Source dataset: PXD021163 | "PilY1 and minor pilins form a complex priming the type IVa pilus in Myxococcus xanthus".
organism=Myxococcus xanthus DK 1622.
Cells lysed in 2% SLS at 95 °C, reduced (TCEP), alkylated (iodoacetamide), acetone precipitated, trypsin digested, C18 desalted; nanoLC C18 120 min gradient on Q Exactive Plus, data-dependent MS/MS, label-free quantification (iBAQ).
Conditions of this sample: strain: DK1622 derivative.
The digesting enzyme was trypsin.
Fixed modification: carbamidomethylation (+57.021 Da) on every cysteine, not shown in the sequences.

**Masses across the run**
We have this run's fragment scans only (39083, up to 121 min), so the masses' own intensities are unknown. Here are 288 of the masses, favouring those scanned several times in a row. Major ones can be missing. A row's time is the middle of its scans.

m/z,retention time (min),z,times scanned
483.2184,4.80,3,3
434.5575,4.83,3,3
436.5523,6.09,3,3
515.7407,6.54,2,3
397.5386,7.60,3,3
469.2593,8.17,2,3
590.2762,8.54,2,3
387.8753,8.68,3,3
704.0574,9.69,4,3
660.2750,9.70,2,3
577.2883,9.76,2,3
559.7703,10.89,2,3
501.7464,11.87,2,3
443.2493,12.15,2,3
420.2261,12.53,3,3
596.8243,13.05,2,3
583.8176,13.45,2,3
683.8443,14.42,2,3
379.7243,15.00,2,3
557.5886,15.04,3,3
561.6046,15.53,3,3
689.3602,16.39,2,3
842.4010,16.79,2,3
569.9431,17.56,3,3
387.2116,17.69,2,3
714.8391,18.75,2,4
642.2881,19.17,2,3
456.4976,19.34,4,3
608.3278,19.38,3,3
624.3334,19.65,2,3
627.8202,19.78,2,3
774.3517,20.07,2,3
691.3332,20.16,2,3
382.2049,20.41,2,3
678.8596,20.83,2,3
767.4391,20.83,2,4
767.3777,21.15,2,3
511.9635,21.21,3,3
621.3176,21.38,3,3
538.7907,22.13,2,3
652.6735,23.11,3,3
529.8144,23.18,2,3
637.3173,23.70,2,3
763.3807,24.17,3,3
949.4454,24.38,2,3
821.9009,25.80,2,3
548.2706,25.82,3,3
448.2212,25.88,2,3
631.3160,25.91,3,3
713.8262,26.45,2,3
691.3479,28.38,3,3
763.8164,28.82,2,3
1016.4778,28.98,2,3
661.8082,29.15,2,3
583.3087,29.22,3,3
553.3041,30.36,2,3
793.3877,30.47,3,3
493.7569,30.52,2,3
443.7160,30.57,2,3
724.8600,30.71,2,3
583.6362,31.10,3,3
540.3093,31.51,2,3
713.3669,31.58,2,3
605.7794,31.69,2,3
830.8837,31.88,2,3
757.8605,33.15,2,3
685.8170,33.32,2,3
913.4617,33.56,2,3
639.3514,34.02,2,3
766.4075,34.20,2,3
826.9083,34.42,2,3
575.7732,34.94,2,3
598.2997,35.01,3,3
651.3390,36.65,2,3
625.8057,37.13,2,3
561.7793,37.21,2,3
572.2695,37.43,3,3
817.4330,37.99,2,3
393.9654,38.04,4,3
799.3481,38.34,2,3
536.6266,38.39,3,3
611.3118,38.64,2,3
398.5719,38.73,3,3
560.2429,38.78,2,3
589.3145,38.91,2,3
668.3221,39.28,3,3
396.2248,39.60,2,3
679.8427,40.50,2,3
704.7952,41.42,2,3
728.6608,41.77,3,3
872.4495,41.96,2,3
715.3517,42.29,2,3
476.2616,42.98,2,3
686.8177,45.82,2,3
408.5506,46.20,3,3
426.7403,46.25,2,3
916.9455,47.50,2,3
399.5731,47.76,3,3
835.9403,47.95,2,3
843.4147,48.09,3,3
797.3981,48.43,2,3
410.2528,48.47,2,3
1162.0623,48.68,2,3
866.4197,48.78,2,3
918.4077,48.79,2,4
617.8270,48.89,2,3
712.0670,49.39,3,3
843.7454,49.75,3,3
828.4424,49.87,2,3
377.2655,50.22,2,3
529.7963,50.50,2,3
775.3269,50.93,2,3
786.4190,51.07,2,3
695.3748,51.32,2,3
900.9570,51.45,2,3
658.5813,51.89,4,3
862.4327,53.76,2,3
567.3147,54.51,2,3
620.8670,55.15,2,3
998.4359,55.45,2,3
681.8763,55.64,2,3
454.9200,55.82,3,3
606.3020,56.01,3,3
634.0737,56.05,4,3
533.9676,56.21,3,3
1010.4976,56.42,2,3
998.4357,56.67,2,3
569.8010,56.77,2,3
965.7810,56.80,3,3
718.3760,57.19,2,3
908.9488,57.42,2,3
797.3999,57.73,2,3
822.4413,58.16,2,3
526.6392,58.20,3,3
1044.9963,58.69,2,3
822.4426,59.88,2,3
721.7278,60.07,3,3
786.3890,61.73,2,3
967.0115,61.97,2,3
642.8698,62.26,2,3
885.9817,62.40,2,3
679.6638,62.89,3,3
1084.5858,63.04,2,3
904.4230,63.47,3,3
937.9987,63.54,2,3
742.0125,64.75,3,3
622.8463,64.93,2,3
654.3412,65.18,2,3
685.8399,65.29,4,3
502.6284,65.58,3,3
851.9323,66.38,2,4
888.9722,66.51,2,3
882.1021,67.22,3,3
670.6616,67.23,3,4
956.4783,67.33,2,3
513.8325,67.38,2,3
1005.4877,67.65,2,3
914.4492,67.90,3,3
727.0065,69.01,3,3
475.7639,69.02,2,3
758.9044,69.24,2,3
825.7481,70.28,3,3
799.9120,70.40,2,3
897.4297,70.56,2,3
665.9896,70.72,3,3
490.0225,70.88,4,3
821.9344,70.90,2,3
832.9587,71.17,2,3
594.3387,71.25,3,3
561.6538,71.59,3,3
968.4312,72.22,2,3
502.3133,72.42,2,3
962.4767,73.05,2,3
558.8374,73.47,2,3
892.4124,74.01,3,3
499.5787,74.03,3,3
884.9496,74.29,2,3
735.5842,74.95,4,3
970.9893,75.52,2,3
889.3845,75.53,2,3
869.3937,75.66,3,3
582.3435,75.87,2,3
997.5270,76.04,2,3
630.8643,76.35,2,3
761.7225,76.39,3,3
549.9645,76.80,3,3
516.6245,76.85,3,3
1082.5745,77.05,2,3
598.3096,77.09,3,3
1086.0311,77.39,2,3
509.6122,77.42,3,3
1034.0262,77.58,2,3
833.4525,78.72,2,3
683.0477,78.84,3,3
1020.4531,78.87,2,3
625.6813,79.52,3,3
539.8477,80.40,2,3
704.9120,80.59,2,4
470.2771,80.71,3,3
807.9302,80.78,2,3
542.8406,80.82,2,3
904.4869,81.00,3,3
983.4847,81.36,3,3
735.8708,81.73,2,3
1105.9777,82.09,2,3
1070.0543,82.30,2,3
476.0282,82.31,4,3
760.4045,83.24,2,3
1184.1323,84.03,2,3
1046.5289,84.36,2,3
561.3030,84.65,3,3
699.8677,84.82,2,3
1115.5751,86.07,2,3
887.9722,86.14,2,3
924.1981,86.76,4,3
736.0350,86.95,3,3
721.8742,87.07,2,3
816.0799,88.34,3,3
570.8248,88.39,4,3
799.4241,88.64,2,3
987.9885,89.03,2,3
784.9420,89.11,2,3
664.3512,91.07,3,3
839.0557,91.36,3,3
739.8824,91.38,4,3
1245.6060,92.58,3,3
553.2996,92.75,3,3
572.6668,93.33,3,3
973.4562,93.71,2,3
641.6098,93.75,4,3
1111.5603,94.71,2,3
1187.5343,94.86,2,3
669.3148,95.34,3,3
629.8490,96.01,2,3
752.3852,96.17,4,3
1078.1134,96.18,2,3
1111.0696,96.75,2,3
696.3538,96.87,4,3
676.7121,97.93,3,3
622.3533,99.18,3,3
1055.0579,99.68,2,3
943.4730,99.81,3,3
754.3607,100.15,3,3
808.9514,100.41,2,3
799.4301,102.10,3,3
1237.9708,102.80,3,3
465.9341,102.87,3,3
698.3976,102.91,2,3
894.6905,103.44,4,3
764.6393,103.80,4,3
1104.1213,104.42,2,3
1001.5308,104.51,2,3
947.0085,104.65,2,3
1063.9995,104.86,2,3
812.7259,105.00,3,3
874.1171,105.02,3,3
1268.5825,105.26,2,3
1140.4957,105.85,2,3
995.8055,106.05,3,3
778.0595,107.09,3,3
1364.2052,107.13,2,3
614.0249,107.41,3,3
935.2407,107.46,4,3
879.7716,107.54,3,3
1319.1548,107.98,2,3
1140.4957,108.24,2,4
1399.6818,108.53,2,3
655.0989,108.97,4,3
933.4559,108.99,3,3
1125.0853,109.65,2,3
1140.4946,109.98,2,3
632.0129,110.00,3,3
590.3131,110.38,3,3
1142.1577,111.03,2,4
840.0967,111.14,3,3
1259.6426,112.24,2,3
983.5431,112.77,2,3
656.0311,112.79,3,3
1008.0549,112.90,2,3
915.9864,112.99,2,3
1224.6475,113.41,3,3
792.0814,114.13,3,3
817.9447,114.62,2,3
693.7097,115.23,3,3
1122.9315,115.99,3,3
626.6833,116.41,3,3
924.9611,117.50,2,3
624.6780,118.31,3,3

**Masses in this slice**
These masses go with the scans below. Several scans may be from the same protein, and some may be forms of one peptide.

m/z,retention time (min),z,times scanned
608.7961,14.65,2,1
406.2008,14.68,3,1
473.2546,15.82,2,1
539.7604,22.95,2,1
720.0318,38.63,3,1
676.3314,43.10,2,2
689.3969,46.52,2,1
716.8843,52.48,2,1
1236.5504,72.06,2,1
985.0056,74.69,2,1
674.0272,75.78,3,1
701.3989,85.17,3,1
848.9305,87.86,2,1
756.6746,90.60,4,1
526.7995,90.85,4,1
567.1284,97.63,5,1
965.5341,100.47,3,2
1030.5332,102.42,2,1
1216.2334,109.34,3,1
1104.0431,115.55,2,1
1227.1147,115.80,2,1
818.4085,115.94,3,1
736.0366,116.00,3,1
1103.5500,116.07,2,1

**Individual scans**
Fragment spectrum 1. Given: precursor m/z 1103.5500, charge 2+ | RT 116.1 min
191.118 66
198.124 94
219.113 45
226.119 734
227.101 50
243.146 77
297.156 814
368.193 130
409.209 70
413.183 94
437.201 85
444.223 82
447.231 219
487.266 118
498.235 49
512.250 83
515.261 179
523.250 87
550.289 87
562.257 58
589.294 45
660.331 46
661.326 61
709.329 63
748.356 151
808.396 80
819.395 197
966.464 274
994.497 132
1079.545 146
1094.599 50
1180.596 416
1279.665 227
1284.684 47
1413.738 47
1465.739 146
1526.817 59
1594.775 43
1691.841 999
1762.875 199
Identified fragments:
y4: 447.231
y5 +D: 562.257
y6 +V: 661.326
y7 +S: 748.356
y8 +A: 819.395
y9 +F: 966.464
y10 +L: 1079.545
y11 +T: 1180.596
y12 +V: 1279.665
y13 +W: 1465.739
y14 +E: 1594.775
y15 +P: 1691.841
y16 +A: 1762.875
y18 2+ +PQ: 994.497
b2 +AF: 219.113
b4 +PQ: 444.223
b5 +A: 515.261
b5-NH3: 498.235
a2: 191.118
a5: 487.266
internal PE: 227.101
internal PQA: 297.156
internal PEW: 413.183
internal PEWV: 512.250
internal PQAPE: 523.250
internal PQAPEW: 709.329
Proposed peptide: AFPQAPEWVTLFASVDNASR [99%]
Source protein: Semialdehyde dehydrogenase family protein (MXAN_2560, Q1D994)
Probable co-eluting peptide: QPDILILEGLNVLQAGAQEGK, 2+, precursor 1103.60. Ions: b2 226.119, y6 589.294, y7 660.331, y13 1284.684, y14 1413.738, y15 1526.817

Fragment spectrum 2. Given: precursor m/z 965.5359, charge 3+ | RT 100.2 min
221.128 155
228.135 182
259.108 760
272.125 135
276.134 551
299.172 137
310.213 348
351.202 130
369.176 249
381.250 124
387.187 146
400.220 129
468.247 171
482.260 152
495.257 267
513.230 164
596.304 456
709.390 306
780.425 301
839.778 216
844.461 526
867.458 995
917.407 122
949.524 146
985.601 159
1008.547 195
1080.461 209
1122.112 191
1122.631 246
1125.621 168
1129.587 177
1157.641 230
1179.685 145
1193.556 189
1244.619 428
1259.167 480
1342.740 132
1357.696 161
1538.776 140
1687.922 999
Identified fragments:
y9: 985.601
y11 +GH: 1179.685
y12 +Y: 1342.740
y15 +PTF: 1687.922
y15 2+: 844.461
y21 2+: 1122.112
y22 2+ +A: 1157.641
b3 +GDV: 272.125
b4 +P: 369.176
b5 +V: 468.247
b8 +IAG: 709.390
y17-NH3 2+: 949.524
internal AVQ: 299.172
internal PVI: 310.213
internal PVIA: 381.250
internal TAVQ: 400.220
Proposed peptide: GDVPVIAGTAVQVPTFYGHGLTLNVQLK [90%]
Source protein: Semialdehyde dehydrogenase family protein (MXAN_2560, Q1D994)

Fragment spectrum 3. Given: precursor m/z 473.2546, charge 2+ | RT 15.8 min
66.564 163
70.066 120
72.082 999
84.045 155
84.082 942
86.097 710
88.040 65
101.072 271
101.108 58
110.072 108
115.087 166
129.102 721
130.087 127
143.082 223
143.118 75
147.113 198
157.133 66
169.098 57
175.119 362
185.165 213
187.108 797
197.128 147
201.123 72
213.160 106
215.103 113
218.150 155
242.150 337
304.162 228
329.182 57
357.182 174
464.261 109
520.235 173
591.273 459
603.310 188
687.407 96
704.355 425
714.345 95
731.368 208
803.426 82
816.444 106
Identified fragments:
y1 +R: 175.119
y2 +E: 304.162
y4 +SE: 520.235
y5 +A: 591.273
y6 +L: 704.355
y7 +V: 803.426
b2 +AA: 143.082
b3 +V: 242.150
a2: 115.087
internal VL-CO: 185.165
internal VL: 213.160
Imm-V: 72.082
Imm-E-H2O: 84.045
Imm-L/I: 86.097
Proposed peptide: AAVLASEER [99%]
Source protein: RDD family protein (MXAN_3116, Q1D7Q4)

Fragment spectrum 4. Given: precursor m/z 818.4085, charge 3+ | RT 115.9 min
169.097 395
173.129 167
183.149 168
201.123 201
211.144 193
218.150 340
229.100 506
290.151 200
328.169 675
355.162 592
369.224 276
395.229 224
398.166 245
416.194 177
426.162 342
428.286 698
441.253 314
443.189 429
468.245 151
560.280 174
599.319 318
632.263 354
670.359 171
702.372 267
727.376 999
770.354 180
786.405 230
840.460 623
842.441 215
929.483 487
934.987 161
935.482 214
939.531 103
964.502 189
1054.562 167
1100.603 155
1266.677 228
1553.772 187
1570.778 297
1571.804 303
Identified fragments:
y3 +TFK: 395.229
y5 +GF: 599.319
y6 +A: 670.359
y7 +G: 727.376
y8 +L: 840.460
y9 +V: 939.531
y10 +D: 1054.562
y15: 1570.778
y16 2+ +L: 842.441
b5: 443.189
b8 +PMV: 770.354
y15-NH3: 1553.772
b5-NH3: 426.162
internal VPM: 328.169
internal PGFN: 416.194
internal PMVL: 441.253
Proposed peptide: GDGNVPMVLPGFNTDVLGAGFTFK [90%]
Source protein: Semialdehyde dehydrogenase family protein (MXAN_2560, Q1D994)

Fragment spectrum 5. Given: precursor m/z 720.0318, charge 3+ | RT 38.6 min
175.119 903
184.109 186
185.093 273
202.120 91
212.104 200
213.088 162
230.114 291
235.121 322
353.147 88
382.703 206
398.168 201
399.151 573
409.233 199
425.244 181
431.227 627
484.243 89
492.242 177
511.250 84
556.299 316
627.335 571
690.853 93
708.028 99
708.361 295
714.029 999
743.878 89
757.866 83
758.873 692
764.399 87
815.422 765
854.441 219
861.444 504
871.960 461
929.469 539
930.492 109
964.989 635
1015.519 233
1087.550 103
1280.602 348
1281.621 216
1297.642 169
Identified fragments:
y1 +R: 175.119
y3 +PH: 409.233
y4 +F: 556.299
y5 +A: 627.335
y6 +H: 764.399
y6 2+: 382.703
y7 +P: 861.444
y7 2+: 431.227
y9 +PE: 1087.550
y13 2+: 758.873
y14 2+ +L: 815.422
y15 2+ +L: 871.960
y16 2+ +D: 929.469
y17 2+ +A: 964.989
y18 2+ +T: 1015.519
b2 +QT: 230.114
b12: 1297.642
b2-H2O: 212.104
b2-NH3: 213.088
b4-H2O: 398.168
b4-NH3: 399.151
b5-H2O: 511.250
b12-NH3: 1280.602
b14-NH3 2+: 757.866
a2: 202.120
prec-H2O 3+: 714.029
internal PH: 235.121
Proposed peptide: QTADLLSGREPEPHAFPHR [99%]
Source protein: Semialdehyde dehydrogenase family protein (MXAN_2560, Q1D994)

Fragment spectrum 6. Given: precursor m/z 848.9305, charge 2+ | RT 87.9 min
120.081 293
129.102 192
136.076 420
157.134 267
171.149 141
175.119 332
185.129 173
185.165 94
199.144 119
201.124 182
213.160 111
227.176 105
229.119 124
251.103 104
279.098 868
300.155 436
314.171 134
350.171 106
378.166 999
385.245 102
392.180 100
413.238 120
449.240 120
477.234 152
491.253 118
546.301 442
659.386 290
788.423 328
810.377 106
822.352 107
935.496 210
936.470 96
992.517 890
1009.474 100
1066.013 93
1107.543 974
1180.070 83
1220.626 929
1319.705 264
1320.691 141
Identified fragments: none
Proposed peptide: no reliable match

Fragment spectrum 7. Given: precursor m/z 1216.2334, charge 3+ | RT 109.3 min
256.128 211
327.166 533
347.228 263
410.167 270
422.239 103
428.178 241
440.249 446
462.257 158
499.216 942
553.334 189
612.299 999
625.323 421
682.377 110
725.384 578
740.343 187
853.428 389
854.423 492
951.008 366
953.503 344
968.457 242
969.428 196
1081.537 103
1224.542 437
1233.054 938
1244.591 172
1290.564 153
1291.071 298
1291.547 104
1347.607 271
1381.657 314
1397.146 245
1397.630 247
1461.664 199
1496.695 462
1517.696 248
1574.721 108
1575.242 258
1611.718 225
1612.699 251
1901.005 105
Identified fragments: none
Proposed peptide: no reliable match

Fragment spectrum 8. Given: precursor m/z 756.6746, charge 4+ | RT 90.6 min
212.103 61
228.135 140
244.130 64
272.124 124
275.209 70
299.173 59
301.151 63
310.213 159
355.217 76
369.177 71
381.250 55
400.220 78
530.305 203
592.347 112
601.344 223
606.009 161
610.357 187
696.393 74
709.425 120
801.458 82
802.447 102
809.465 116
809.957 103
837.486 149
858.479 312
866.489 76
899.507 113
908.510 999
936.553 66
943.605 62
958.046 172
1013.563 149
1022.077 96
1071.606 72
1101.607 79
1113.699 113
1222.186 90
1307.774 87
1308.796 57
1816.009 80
Identified fragments:
y2 +KK: 275.209
y8: 943.605
y10 +GL: 1113.699
y12 +GH: 1307.774
y14 2+ +FY: 809.465
y16 +PT: 1816.009
y16 2+: 908.510
y16 3+: 606.009
y17 2+ +V: 958.046
y18 2+ +Q: 1022.077
y19 2+ +V: 1071.606
b3 +GDV: 272.124
b4 +P: 369.177
y16-H2O 2+: 899.507
y18-NH3 2+: 1013.563
a3: 244.130
internal VQ: 228.135
internal AVQ: 299.173
internal AGTA: 301.151
internal PVI: 310.213
internal PVIA: 381.250
internal TAVQ: 400.220
Proposed peptide: GDVPVIAGTAVQVPTFYGHGLTLNVQLKK isolated at M+1 [90%]
Source protein: Semialdehyde dehydrogenase family protein (MXAN_2560, Q1D994)

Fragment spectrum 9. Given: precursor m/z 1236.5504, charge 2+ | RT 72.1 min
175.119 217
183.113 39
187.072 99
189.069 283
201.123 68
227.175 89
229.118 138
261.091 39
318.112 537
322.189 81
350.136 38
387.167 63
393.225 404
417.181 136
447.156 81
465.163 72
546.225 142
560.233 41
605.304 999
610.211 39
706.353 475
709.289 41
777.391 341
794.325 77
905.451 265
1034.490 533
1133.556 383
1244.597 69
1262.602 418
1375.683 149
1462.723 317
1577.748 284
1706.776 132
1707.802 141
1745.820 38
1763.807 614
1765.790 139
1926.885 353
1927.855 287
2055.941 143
Identified fragments:
y1 +R: 175.119
y2 +F: 322.189
y3 +A: 393.225
y5 +PD: 605.304
y6 +T: 706.353
y7 +A: 777.391
y8 +Q: 905.451
y9 +E: 1034.490
y10 +V: 1133.556
y11 +E: 1262.602
y12 +L: 1375.683
y13 +S: 1462.723
y14 +D: 1577.748
y15 +E: 1706.776
y16 +G: 1763.807
y17 +Y: 1926.885
b2 +GM: 189.069
b3 +E: 318.112
b4 +V: 417.181
b5 +E: 546.225
b6 +Y: 709.289
y11-H2O: 1244.597
internal SL-H2O: 183.113
internal GE: 187.072
internal SL: 201.123
internal EV: 229.118
internal ME: 261.091
internal EYG: 350.136
internal YGED: 465.163
Proposed peptide: GMEVEYGEDSLEVEQATPDAFR [99%]
Source protein: Semialdehyde dehydrogenase family protein (MXAN_2560, Q1D994)

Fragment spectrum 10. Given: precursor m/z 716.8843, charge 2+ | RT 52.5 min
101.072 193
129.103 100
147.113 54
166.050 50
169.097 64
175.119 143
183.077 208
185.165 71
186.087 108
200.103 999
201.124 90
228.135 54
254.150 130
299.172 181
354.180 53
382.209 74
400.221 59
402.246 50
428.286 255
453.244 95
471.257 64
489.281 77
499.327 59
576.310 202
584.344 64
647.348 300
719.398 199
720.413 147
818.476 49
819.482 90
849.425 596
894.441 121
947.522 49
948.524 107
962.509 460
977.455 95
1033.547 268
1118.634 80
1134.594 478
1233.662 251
Identified fragments:
y1 +R: 175.119
y4 +AGV: 402.246
y5 +S: 489.281
y6 +S: 576.310
y7 +A: 647.348
y9 +MA: 849.425
y10 +L: 962.509
y11 +A: 1033.547
y12 +T: 1134.594
y13 +V: 1233.662
b2 +AQ: 200.103
b3 +V: 299.172
b4 +T: 400.221
b5 +A: 471.257
b6 +L: 584.344
b2-NH3: 183.077
b4-H2O: 382.209
b5-H2O: 453.244
internal VT: 201.124
internal QV: 228.135
Imm-Q: 101.072
Proposed peptide: AQVTALMAASSAGVR [99%]
Source protein: Semialdehyde dehydrogenase family protein (MXAN_2560, Q1D994)

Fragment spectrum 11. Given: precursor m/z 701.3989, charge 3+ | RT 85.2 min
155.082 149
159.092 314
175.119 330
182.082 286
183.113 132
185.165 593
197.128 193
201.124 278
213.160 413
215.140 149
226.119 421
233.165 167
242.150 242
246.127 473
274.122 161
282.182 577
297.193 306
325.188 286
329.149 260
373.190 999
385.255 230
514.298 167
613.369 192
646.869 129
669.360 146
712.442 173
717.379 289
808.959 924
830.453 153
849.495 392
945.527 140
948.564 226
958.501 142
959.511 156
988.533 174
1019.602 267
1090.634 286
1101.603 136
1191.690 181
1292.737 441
Identified fragments:
y1 +R: 175.119
y3 +PL: 385.255
y4 +E: 514.298
y5 +V: 613.369
y6 +V: 712.442
y7 +H: 849.495
y8 +V: 948.564
y9 +A: 1019.602
y10 +A: 1090.634
y11 +T: 1191.690
y12 +T: 1292.737
y12 2+: 646.869
y16 2+: 808.959
y18 2+ +CL: 945.527
b2 +IV: 213.160
b3 +C: 373.190
a2: 185.165
internal PG: 155.082
internal VT-H2O: 183.113
internal VT: 201.124
internal PGA: 226.119
internal AAV: 242.150
internal CL-CO: 246.127
internal CL: 274.122
internal PGAV: 325.188
Proposed peptide: IVCLPGAVTTAAVHVVEPLR [99%]
Source protein: Semialdehyde dehydrogenase family protein (MXAN_2560, Q1D994)

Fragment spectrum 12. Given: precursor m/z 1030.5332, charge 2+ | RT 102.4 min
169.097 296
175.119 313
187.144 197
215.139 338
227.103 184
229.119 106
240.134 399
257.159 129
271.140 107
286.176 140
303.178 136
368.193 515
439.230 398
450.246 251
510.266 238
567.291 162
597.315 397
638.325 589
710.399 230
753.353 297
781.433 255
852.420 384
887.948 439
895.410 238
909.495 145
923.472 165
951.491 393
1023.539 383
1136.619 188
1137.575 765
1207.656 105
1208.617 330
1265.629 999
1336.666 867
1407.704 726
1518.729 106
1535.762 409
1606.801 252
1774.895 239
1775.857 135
Identified fragments:
y1 +R: 175.119
y5: 567.291
y6 +A: 638.325
y7 +D: 753.353
y8 +V: 852.420
y9 +V: 951.491
y10 +W: 1137.575
y11 +A: 1208.617
y12 +G: 1265.629
y13 +A: 1336.666
y14 +A: 1407.704
y15 +Q: 1535.762
y16 +A: 1606.801
y18 +PA: 1774.895
y18 2+: 887.948
y19 2+ +A: 923.472
b2 +TL: 215.139
b3 +A: 286.176
y15-NH3: 1518.729
a2: 187.144
internal AP: 169.097
internal APA: 240.134
internal AAQ: 271.140
internal PAAQ: 368.193
internal PAAQA: 439.230
internal PAAQAA: 510.266
Proposed peptide: TLAPAAQAAGAWVVDASSAFR [99%]
Source protein: Semialdehyde dehydrogenase family protein (MXAN_2560, Q1D994)

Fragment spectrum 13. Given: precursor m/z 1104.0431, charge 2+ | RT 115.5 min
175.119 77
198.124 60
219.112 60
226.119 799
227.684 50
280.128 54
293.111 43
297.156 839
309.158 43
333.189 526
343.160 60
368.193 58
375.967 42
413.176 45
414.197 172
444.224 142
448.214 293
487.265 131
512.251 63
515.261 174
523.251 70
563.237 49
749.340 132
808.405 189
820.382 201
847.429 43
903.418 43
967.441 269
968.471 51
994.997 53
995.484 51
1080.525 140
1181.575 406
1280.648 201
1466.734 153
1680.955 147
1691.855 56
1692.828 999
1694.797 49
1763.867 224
Relative to scan 1, this peptide measures about 0.99 Da heavier. Shared peaks include that scan's b2, b4 and b5. Moved by the same mass: that scan's y4 to 448.214, y5 to 563.237, y7 to 749.340, y8 to 820.382, y9 to 967.441.
Identified fragments:
y1 +R: 175.119
y3 +AS: 333.189
y4 +N(+0.98): 448.214
y5 +D: 563.237
y7 +SV: 749.340
y8 +A: 820.382
y9 +F: 967.441
y10 +L: 1080.525
y11 +T: 1181.575
y12 +V: 1280.648
y13 +W: 1466.734
y15 +PE: 1692.828
y16 +A: 1763.867
y18 2+ +PQ: 994.997
b2 +AF: 219.112
b4 +PQ: 444.224
b5 +A: 515.261
a5: 487.265
internal PQ-CO: 198.124
internal PQ: 226.119
internal PQA: 297.156
internal PEWV: 512.251
internal PQAPE: 523.251
Proposed peptide: AFPQAPEWVTLFASVDN(+0.98)ASR [99%]
Source protein: Semialdehyde dehydrogenase family protein (MXAN_2560, Q1D994)

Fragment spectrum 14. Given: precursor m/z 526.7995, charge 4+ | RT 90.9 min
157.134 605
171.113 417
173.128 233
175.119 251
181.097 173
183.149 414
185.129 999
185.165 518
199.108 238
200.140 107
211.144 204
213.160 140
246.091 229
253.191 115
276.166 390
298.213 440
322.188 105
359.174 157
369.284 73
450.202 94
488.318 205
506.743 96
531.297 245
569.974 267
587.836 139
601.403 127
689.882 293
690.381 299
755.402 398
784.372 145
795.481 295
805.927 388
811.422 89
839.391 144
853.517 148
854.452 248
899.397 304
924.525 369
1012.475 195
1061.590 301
Identified fragments:
y1 +R: 175.119
y4 +SLI: 488.318
y5 +L: 601.403
y7 +GH: 795.481
y8 +E: 924.525
y9 +H: 1061.590
y9 2+: 531.297
y10 2+ +L: 587.836
y12 2+ +GF: 689.882
y13 2+ +M: 755.402
y14 2+ +T: 805.927
y15 2+ +P: 854.452
y15 3+: 569.974
b2 +LA: 185.129
b3 +L: 298.213
a2: 157.134
internal PT-CO: 171.113
internal PT-H2O: 181.097
internal LV-CO: 185.165
internal PT: 199.108
internal LV: 213.160
y12 2+ isotope: 690.381
Proposed peptide: LALVPTMGFLHEGHLSLIR [99%]
Source protein: Pantothenate synthetase (panC, Q1DAN8)

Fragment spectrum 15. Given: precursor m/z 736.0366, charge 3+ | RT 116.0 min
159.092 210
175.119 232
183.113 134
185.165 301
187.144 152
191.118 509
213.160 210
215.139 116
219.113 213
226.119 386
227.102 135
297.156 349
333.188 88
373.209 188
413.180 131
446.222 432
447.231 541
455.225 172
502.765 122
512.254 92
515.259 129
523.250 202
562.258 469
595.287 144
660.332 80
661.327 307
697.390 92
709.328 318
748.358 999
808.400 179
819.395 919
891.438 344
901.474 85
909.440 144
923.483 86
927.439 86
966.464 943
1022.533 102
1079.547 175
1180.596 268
Same neutral mass as scan 1, in a different charge state and at about the same time. The peaks in common include scan 1's y4, y5, y6, y7, y8, y9, y10 and y11.
Identified fragments:
y1 +R: 175.119
y3 +AS: 333.188
y4 +N: 447.231
y5 +D: 562.258
y6 +V: 661.327
y7 +S: 748.358
y8 +A: 819.395
y9 +F: 966.464
y10 +L: 1079.547
y11 +T: 1180.596
b2 +AF: 219.113
b5 +PQA: 515.259
b8 +PEW: 927.439
b6-NH3: 595.287
a2: 191.118
internal TL-CO: 187.144
internal TL: 215.139
internal PQ: 226.119
internal PE: 227.102
internal PQA: 297.156
internal PEW: 413.180
internal PEWV: 512.254
internal PQAPE: 523.250
internal PQAPEW: 709.328
Imm-W: 159.092
Proposed peptide: AFPQAPEWVTLFASVDNASR [99%]
Source protein: Semialdehyde dehydrogenase family protein (MXAN_2560, Q1D994)

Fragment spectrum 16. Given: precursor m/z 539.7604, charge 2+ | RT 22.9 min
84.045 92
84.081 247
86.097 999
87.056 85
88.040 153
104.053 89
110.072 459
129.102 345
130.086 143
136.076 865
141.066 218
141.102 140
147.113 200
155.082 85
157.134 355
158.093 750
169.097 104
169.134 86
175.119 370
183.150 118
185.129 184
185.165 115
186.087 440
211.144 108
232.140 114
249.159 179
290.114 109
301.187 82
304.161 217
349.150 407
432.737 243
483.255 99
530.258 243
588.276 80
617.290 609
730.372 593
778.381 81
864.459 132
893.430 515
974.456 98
Identified fragments:
y1 +R: 175.119
y2 +E: 304.161
y4 +PE: 530.258
y5 +S: 617.290
y6 +L: 730.372
y7 +Y: 893.430
b2 +NA: 186.087
b3 +Y: 349.150
a1: 87.056
a2: 158.093
Imm-E-H2O: 84.045
Imm-L/I: 86.097
Imm-Y: 136.076
Proposed peptide: NAYLSPEER [99%]
Source protein: Pantothenate synthetase (panC, Q1DAN8)

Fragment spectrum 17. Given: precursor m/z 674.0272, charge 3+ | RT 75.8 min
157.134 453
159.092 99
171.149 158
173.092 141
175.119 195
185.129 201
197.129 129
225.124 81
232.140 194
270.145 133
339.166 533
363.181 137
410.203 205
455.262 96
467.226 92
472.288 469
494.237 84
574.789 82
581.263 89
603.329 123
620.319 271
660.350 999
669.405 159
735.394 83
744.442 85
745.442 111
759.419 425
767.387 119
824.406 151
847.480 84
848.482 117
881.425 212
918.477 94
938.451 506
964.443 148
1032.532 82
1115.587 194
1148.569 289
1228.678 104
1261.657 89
Identified fragments:
y1 +R: 175.119
y4 +PTV: 472.288
y5 +M: 603.329
y6 +G: 660.350
y7 +V: 759.419
y11: 1115.587
y12 +L: 1228.678
y17 2+: 918.477
b2 +AL: 185.129
b11: 1148.569
b11 2+: 574.789
b12 +I: 1261.657
y4-NH3: 455.262
b4-NH3: 410.203
a2: 157.134
internal QDLH: 494.237
Proposed peptide: ALNQDLHLGADIVGMPTVR [99%]
Source protein: Pantothenate synthetase (panC, Q1DAN8)

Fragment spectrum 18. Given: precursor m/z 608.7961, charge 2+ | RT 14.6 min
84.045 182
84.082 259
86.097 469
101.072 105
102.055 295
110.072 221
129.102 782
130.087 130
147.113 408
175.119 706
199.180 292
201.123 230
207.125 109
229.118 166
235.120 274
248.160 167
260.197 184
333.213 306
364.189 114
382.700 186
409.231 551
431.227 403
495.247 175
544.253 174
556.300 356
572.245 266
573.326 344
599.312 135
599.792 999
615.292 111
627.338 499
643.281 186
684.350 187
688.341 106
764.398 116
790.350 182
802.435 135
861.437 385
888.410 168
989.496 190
Against scan 5, this peptide measures about 941.50 Da lighter. The peaks in common include scan 5's y1, y3, y4, y5, y6, y6 2+ and y7 2+.
Identified fragments:
y1 +R: 175.119
y3 +PH: 409.231
y4 +F: 556.300
y5 +A: 627.338
y6 +H: 764.398
y6 2+: 382.700
y7 2+ +P: 431.227
b5-H2O: 572.245
b6-H2O: 643.281
b7-H2O: 790.350
a1: 102.055
prec-H2O 2+: 599.792
internal PH-CO: 207.125
internal PH: 235.120
Imm-E-H2O: 84.045
Imm-H: 110.072
Proposed peptide: EPEPHAFPHR [99%]
Source protein: Semialdehyde dehydrogenase family protein (MXAN_2560, Q1D994)

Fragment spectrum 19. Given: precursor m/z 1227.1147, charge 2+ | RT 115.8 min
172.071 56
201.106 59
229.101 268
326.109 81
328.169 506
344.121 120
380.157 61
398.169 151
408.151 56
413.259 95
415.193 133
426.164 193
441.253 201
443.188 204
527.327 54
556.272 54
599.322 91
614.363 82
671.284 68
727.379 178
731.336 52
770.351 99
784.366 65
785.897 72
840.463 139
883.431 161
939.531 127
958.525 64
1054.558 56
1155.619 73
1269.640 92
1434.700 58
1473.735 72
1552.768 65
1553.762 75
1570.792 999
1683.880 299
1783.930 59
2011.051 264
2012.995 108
The same neutral mass as scan 4, in a different charge state and at about the same time. The peaks in common include scan 4's b5, b8, y5, y7, y8, y9, y10 and y15.
Identified fragments:
y5: 599.322
y7 +GA: 727.379
y8 +L: 840.463
y9 +V: 939.531
y10 +D: 1054.558
y11 +T: 1155.619
y12 +N: 1269.640
y14 +GF: 1473.735
y15 +P: 1570.792
y15 2+: 785.897
y16 +L: 1683.880
y19 +PMV: 2011.051
b4: 344.121
b5 +V: 443.188
b7 +PM: 671.284
b8 +V: 770.351
b9 +L: 883.431
y15-H2O: 1552.768
y15-NH3: 1553.762
b4-H2O: 326.109
b5-NH3: 426.164
a5: 415.193
internal GN: 172.071
internal PM-CO: 201.106
internal PM: 229.101
internal VPM: 328.169
internal PMVL: 441.253
Proposed peptide: GDGNVPMVLPGFNTDVLGAGFTFK [98%]
Source protein: Semialdehyde dehydrogenase family protein (MXAN_2560, Q1D994)

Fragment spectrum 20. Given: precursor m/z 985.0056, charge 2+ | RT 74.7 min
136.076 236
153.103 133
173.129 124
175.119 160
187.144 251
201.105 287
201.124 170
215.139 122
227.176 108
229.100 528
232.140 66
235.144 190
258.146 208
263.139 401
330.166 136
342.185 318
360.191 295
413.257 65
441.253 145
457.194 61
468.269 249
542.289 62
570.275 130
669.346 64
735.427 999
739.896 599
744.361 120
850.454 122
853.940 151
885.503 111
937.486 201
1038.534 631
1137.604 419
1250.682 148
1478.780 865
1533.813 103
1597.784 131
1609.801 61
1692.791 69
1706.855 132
Identified fragments:
y1 +R: 175.119
y2 +G: 232.140
y4 +HV: 468.269
y7 +PAV: 735.427
y8 +D: 850.454
y9 +S: 937.486
y10 +T: 1038.534
y11 +V: 1137.604
y12 +L: 1250.682
y14 +PM: 1478.780
y14 2+: 739.896
y16 2+ +PM: 853.940
b2 +VY: 263.139
b3 +P: 360.191
b3-H2O: 342.185
b5-H2O: 570.275
a2: 235.144
internal VT-CO: 173.129
internal PM-CO: 201.105
internal VT: 201.124
internal PM: 229.100
internal PMLV: 441.253
internal PMPM: 457.194
internal PMPMLV: 669.346
Imm-Y: 136.076
Proposed peptide: VYPMPMLVTSDPAVHVGR [99%]
Source protein: Semialdehyde dehydrogenase family protein (MXAN_2560, Q1D994)

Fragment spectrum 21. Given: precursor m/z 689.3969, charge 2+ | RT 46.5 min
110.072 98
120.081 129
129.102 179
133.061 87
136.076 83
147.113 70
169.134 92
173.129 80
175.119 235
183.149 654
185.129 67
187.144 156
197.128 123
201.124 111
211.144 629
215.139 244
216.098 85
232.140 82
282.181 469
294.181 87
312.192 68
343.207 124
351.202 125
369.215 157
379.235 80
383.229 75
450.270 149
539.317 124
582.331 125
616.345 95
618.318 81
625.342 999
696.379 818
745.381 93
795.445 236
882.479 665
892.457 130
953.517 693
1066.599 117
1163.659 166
Identified fragments:
y1 +R: 175.119
y3 +PA: 343.207
y6 +PGQ: 625.342
y7 +A: 696.379
y8 +V: 795.445
y9 +S: 882.479
y10 +A: 953.517
y11 +L: 1066.599
y12 +P: 1163.659
y12 2+: 582.331
b2 +LT: 215.139
b3 +P: 312.192
b2-H2O: 197.128
b3-H2O: 294.181
a2: 187.144
internal PL-CO: 183.149
internal LA: 185.129
internal PL: 211.144
internal PLA: 282.181
internal PLAS: 369.215
internal TPLA: 383.229
internal PLASVA: 539.317
Proposed peptide: LTPLASVAPGQPAR [99%]
Source protein: Pantothenate synthetase (panC, Q1DAN8)

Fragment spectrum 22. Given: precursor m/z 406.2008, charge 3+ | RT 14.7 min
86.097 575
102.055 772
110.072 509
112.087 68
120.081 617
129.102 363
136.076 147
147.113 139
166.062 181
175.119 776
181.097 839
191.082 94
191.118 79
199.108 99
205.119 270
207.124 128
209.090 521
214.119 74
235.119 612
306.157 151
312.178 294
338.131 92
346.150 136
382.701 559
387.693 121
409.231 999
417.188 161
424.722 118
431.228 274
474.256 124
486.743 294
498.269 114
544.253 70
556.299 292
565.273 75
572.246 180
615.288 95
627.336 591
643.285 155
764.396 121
Same neutral mass as scan 18, at another charge and at about the same time. Recurring here: scan 18's y1, y3, y4, y5, y6, y6 2+ and y7 2+.
Identified fragments:
y1 +R: 175.119
y2 +H: 312.178
y3 +P: 409.231
y3 2+: 205.119
y4 +F: 556.299
y5 +A: 627.336
y6 +H: 764.396
y6 2+: 382.701
y7 2+ +P: 431.228
y8-H2O 2+: 486.743
b2-H2O: 209.090
b3-H2O: 338.131
b5-H2O: 572.246
b6-H2O: 643.285
a1: 102.055
a2: 199.108
internal PH-CO: 207.124
internal PH: 235.119
internal PHA: 306.157
Imm-H: 110.072
Imm-R-NH3: 112.087
Imm-F: 120.081
Proposed peptide: EPEPHAFPHR [99%]
Source protein: Semialdehyde dehydrogenase family protein (MXAN_2560, Q1D994)

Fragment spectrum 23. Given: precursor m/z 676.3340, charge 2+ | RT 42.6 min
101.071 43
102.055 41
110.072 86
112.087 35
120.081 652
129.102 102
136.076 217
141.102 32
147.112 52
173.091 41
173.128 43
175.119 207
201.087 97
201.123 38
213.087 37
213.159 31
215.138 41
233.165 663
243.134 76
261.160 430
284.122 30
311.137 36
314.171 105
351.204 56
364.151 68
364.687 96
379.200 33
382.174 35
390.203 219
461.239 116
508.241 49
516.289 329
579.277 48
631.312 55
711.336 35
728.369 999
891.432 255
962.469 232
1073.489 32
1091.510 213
Identified fragments:
y1 +R: 175.119
y5: 516.289
y6 +D: 631.312
y7 +P: 728.369
y7 2+: 364.687
y8 +Y: 891.432
y9 +A: 962.469
y10 +E: 1091.510
b2 +FL: 261.160
b3 +E: 390.203
b4 +A: 461.239
y7-NH3: 711.336
a2: 233.165
internal EA-CO: 173.091
internal EA: 201.087
internal PD: 213.087
internal LE-CO: 215.138
internal LE: 243.134
internal PDA: 284.122
internal LEA: 314.171
internal EAY: 364.151
Imm-Q: 101.071
Imm-E: 102.055
Imm-R-NH3: 112.087
Imm-F: 120.081
Imm-Y: 136.076
Proposed peptide: FLEAYPDAAQAR [99%]
Source protein: Lipoprotein (MXAN_3471, Q1D6Q5)

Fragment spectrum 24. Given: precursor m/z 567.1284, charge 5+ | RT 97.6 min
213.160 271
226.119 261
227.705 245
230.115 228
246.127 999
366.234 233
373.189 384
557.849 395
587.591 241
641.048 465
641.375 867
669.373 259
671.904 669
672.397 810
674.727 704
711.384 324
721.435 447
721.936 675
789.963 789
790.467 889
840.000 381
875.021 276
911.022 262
Identified fragments:
y10 2+: 557.849
y12 2+ +VE: 671.904
y13 2+ +V: 721.435
y14 2+ +H: 789.963
y16 2+ +AV: 875.021
y18 3+ +TA: 641.048
y19 3+ +T: 674.727
b2 +IV: 213.160
b3 +C: 373.189
b7: 711.384
internal PGA: 226.119
y13 2+ isotope: 721.936
y14 2+ isotope: 790.467
Proposed peptide: IVCLPGAVTTAAVHVVEPLRKAFGVAR [90%]
Source protein: Semialdehyde dehydrogenase family protein (MXAN_2560, Q1D994)

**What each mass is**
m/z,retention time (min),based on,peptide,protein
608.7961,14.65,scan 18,EPEPHAFPHR,Semialdehyde dehydrogenase family protein (Q1D994)
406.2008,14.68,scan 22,EPEPHAFPHR,Semialdehyde dehydrogenase family protein (Q1D994)
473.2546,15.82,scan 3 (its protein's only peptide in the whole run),AAVLASEER,RDD family protein (Q1D7Q4) (rests on one peptide)
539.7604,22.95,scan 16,NAYLSPEER,panC
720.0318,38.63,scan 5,QTADLLSGREPEPHAFPHR,Semialdehyde dehydrogenase family protein (Q1D994)
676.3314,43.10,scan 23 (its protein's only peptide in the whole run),FLEAYPDAAQAR,Lipoprotein (Q1D6Q5) (rests on one peptide)
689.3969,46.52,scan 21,LTPLASVAPGQPAR,panC
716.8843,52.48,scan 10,AQVTALMAASSAGVR,Semialdehyde dehydrogenase family protein (Q1D994)
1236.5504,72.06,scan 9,GMEVEYGEDSLEVEQATPDAFR,Semialdehyde dehydrogenase family protein (Q1D994)
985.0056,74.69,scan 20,VYPMPMLVTSDPAVHVGR,Semialdehyde dehydrogenase family protein (Q1D994)
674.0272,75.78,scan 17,ALNQDLHLGADIVGMPTVR,panC
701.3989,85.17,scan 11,IVCLPGAVTTAAVHVVEPLR,Semialdehyde dehydrogenase family protein (Q1D994)
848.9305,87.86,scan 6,unlabelled,-
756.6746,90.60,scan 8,GDVPVIAGTAVQVPTFYGHGLTLNVQLKK isolated at M+1,Semialdehyde dehydrogenase family protein (Q1D994)
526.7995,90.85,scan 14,LALVPTMGFLHEGHLSLIR,panC
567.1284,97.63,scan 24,IVCLPGAVTTAAVHVVEPLRKAFGVAR,Semialdehyde dehydrogenase family protein (Q1D994)
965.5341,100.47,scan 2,GDVPVIAGTAVQVPTFYGHGLTLNVQLK,Semialdehyde dehydrogenase family protein (Q1D994)
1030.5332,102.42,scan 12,TLAPAAQAAGAWVVDASSAFR,Semialdehyde dehydrogenase family protein (Q1D994)
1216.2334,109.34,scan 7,unlabelled,-
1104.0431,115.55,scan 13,AFPQAPEWVTLFASVDN(+0.98)ASR,Semialdehyde dehydrogenase family protein (Q1D994)
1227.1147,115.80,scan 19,GDGNVPMVLPGFNTDVLGAGFTFK,Semialdehyde dehydrogenase family protein (Q1D994)
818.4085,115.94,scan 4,GDGNVPMVLPGFNTDVLGAGFTFK,Semialdehyde dehydrogenase family protein (Q1D994)
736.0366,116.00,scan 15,AFPQAPEWVTLFASVDNASR,Semialdehyde dehydrogenase family protein (Q1D994)
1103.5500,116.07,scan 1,AFPQAPEWVTLFASVDNASR,Semialdehyde dehydrogenase family protein (Q1D994)

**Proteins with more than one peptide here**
- Scans 1, 2, 4, 5, 8, 9, 10, 11, 12, 13, 15, 18, 19, 20, 22 and 24: 12 peptides of Semialdehyde dehydrogenase family protein (MXAN_2560, Q1D994). These scans cover residues 44-65, 81-125, 128-169, 177-195, 232-260, 287-304 and 307-326 of its 344 residues.
- Scans 14, 16, 17 and 21: 4 peptides of Pantothenate synthetase (panC, Q1DAN8). These scans cover residues 26-44, 162-180, 191-199 and 252-265 of its 292 residues.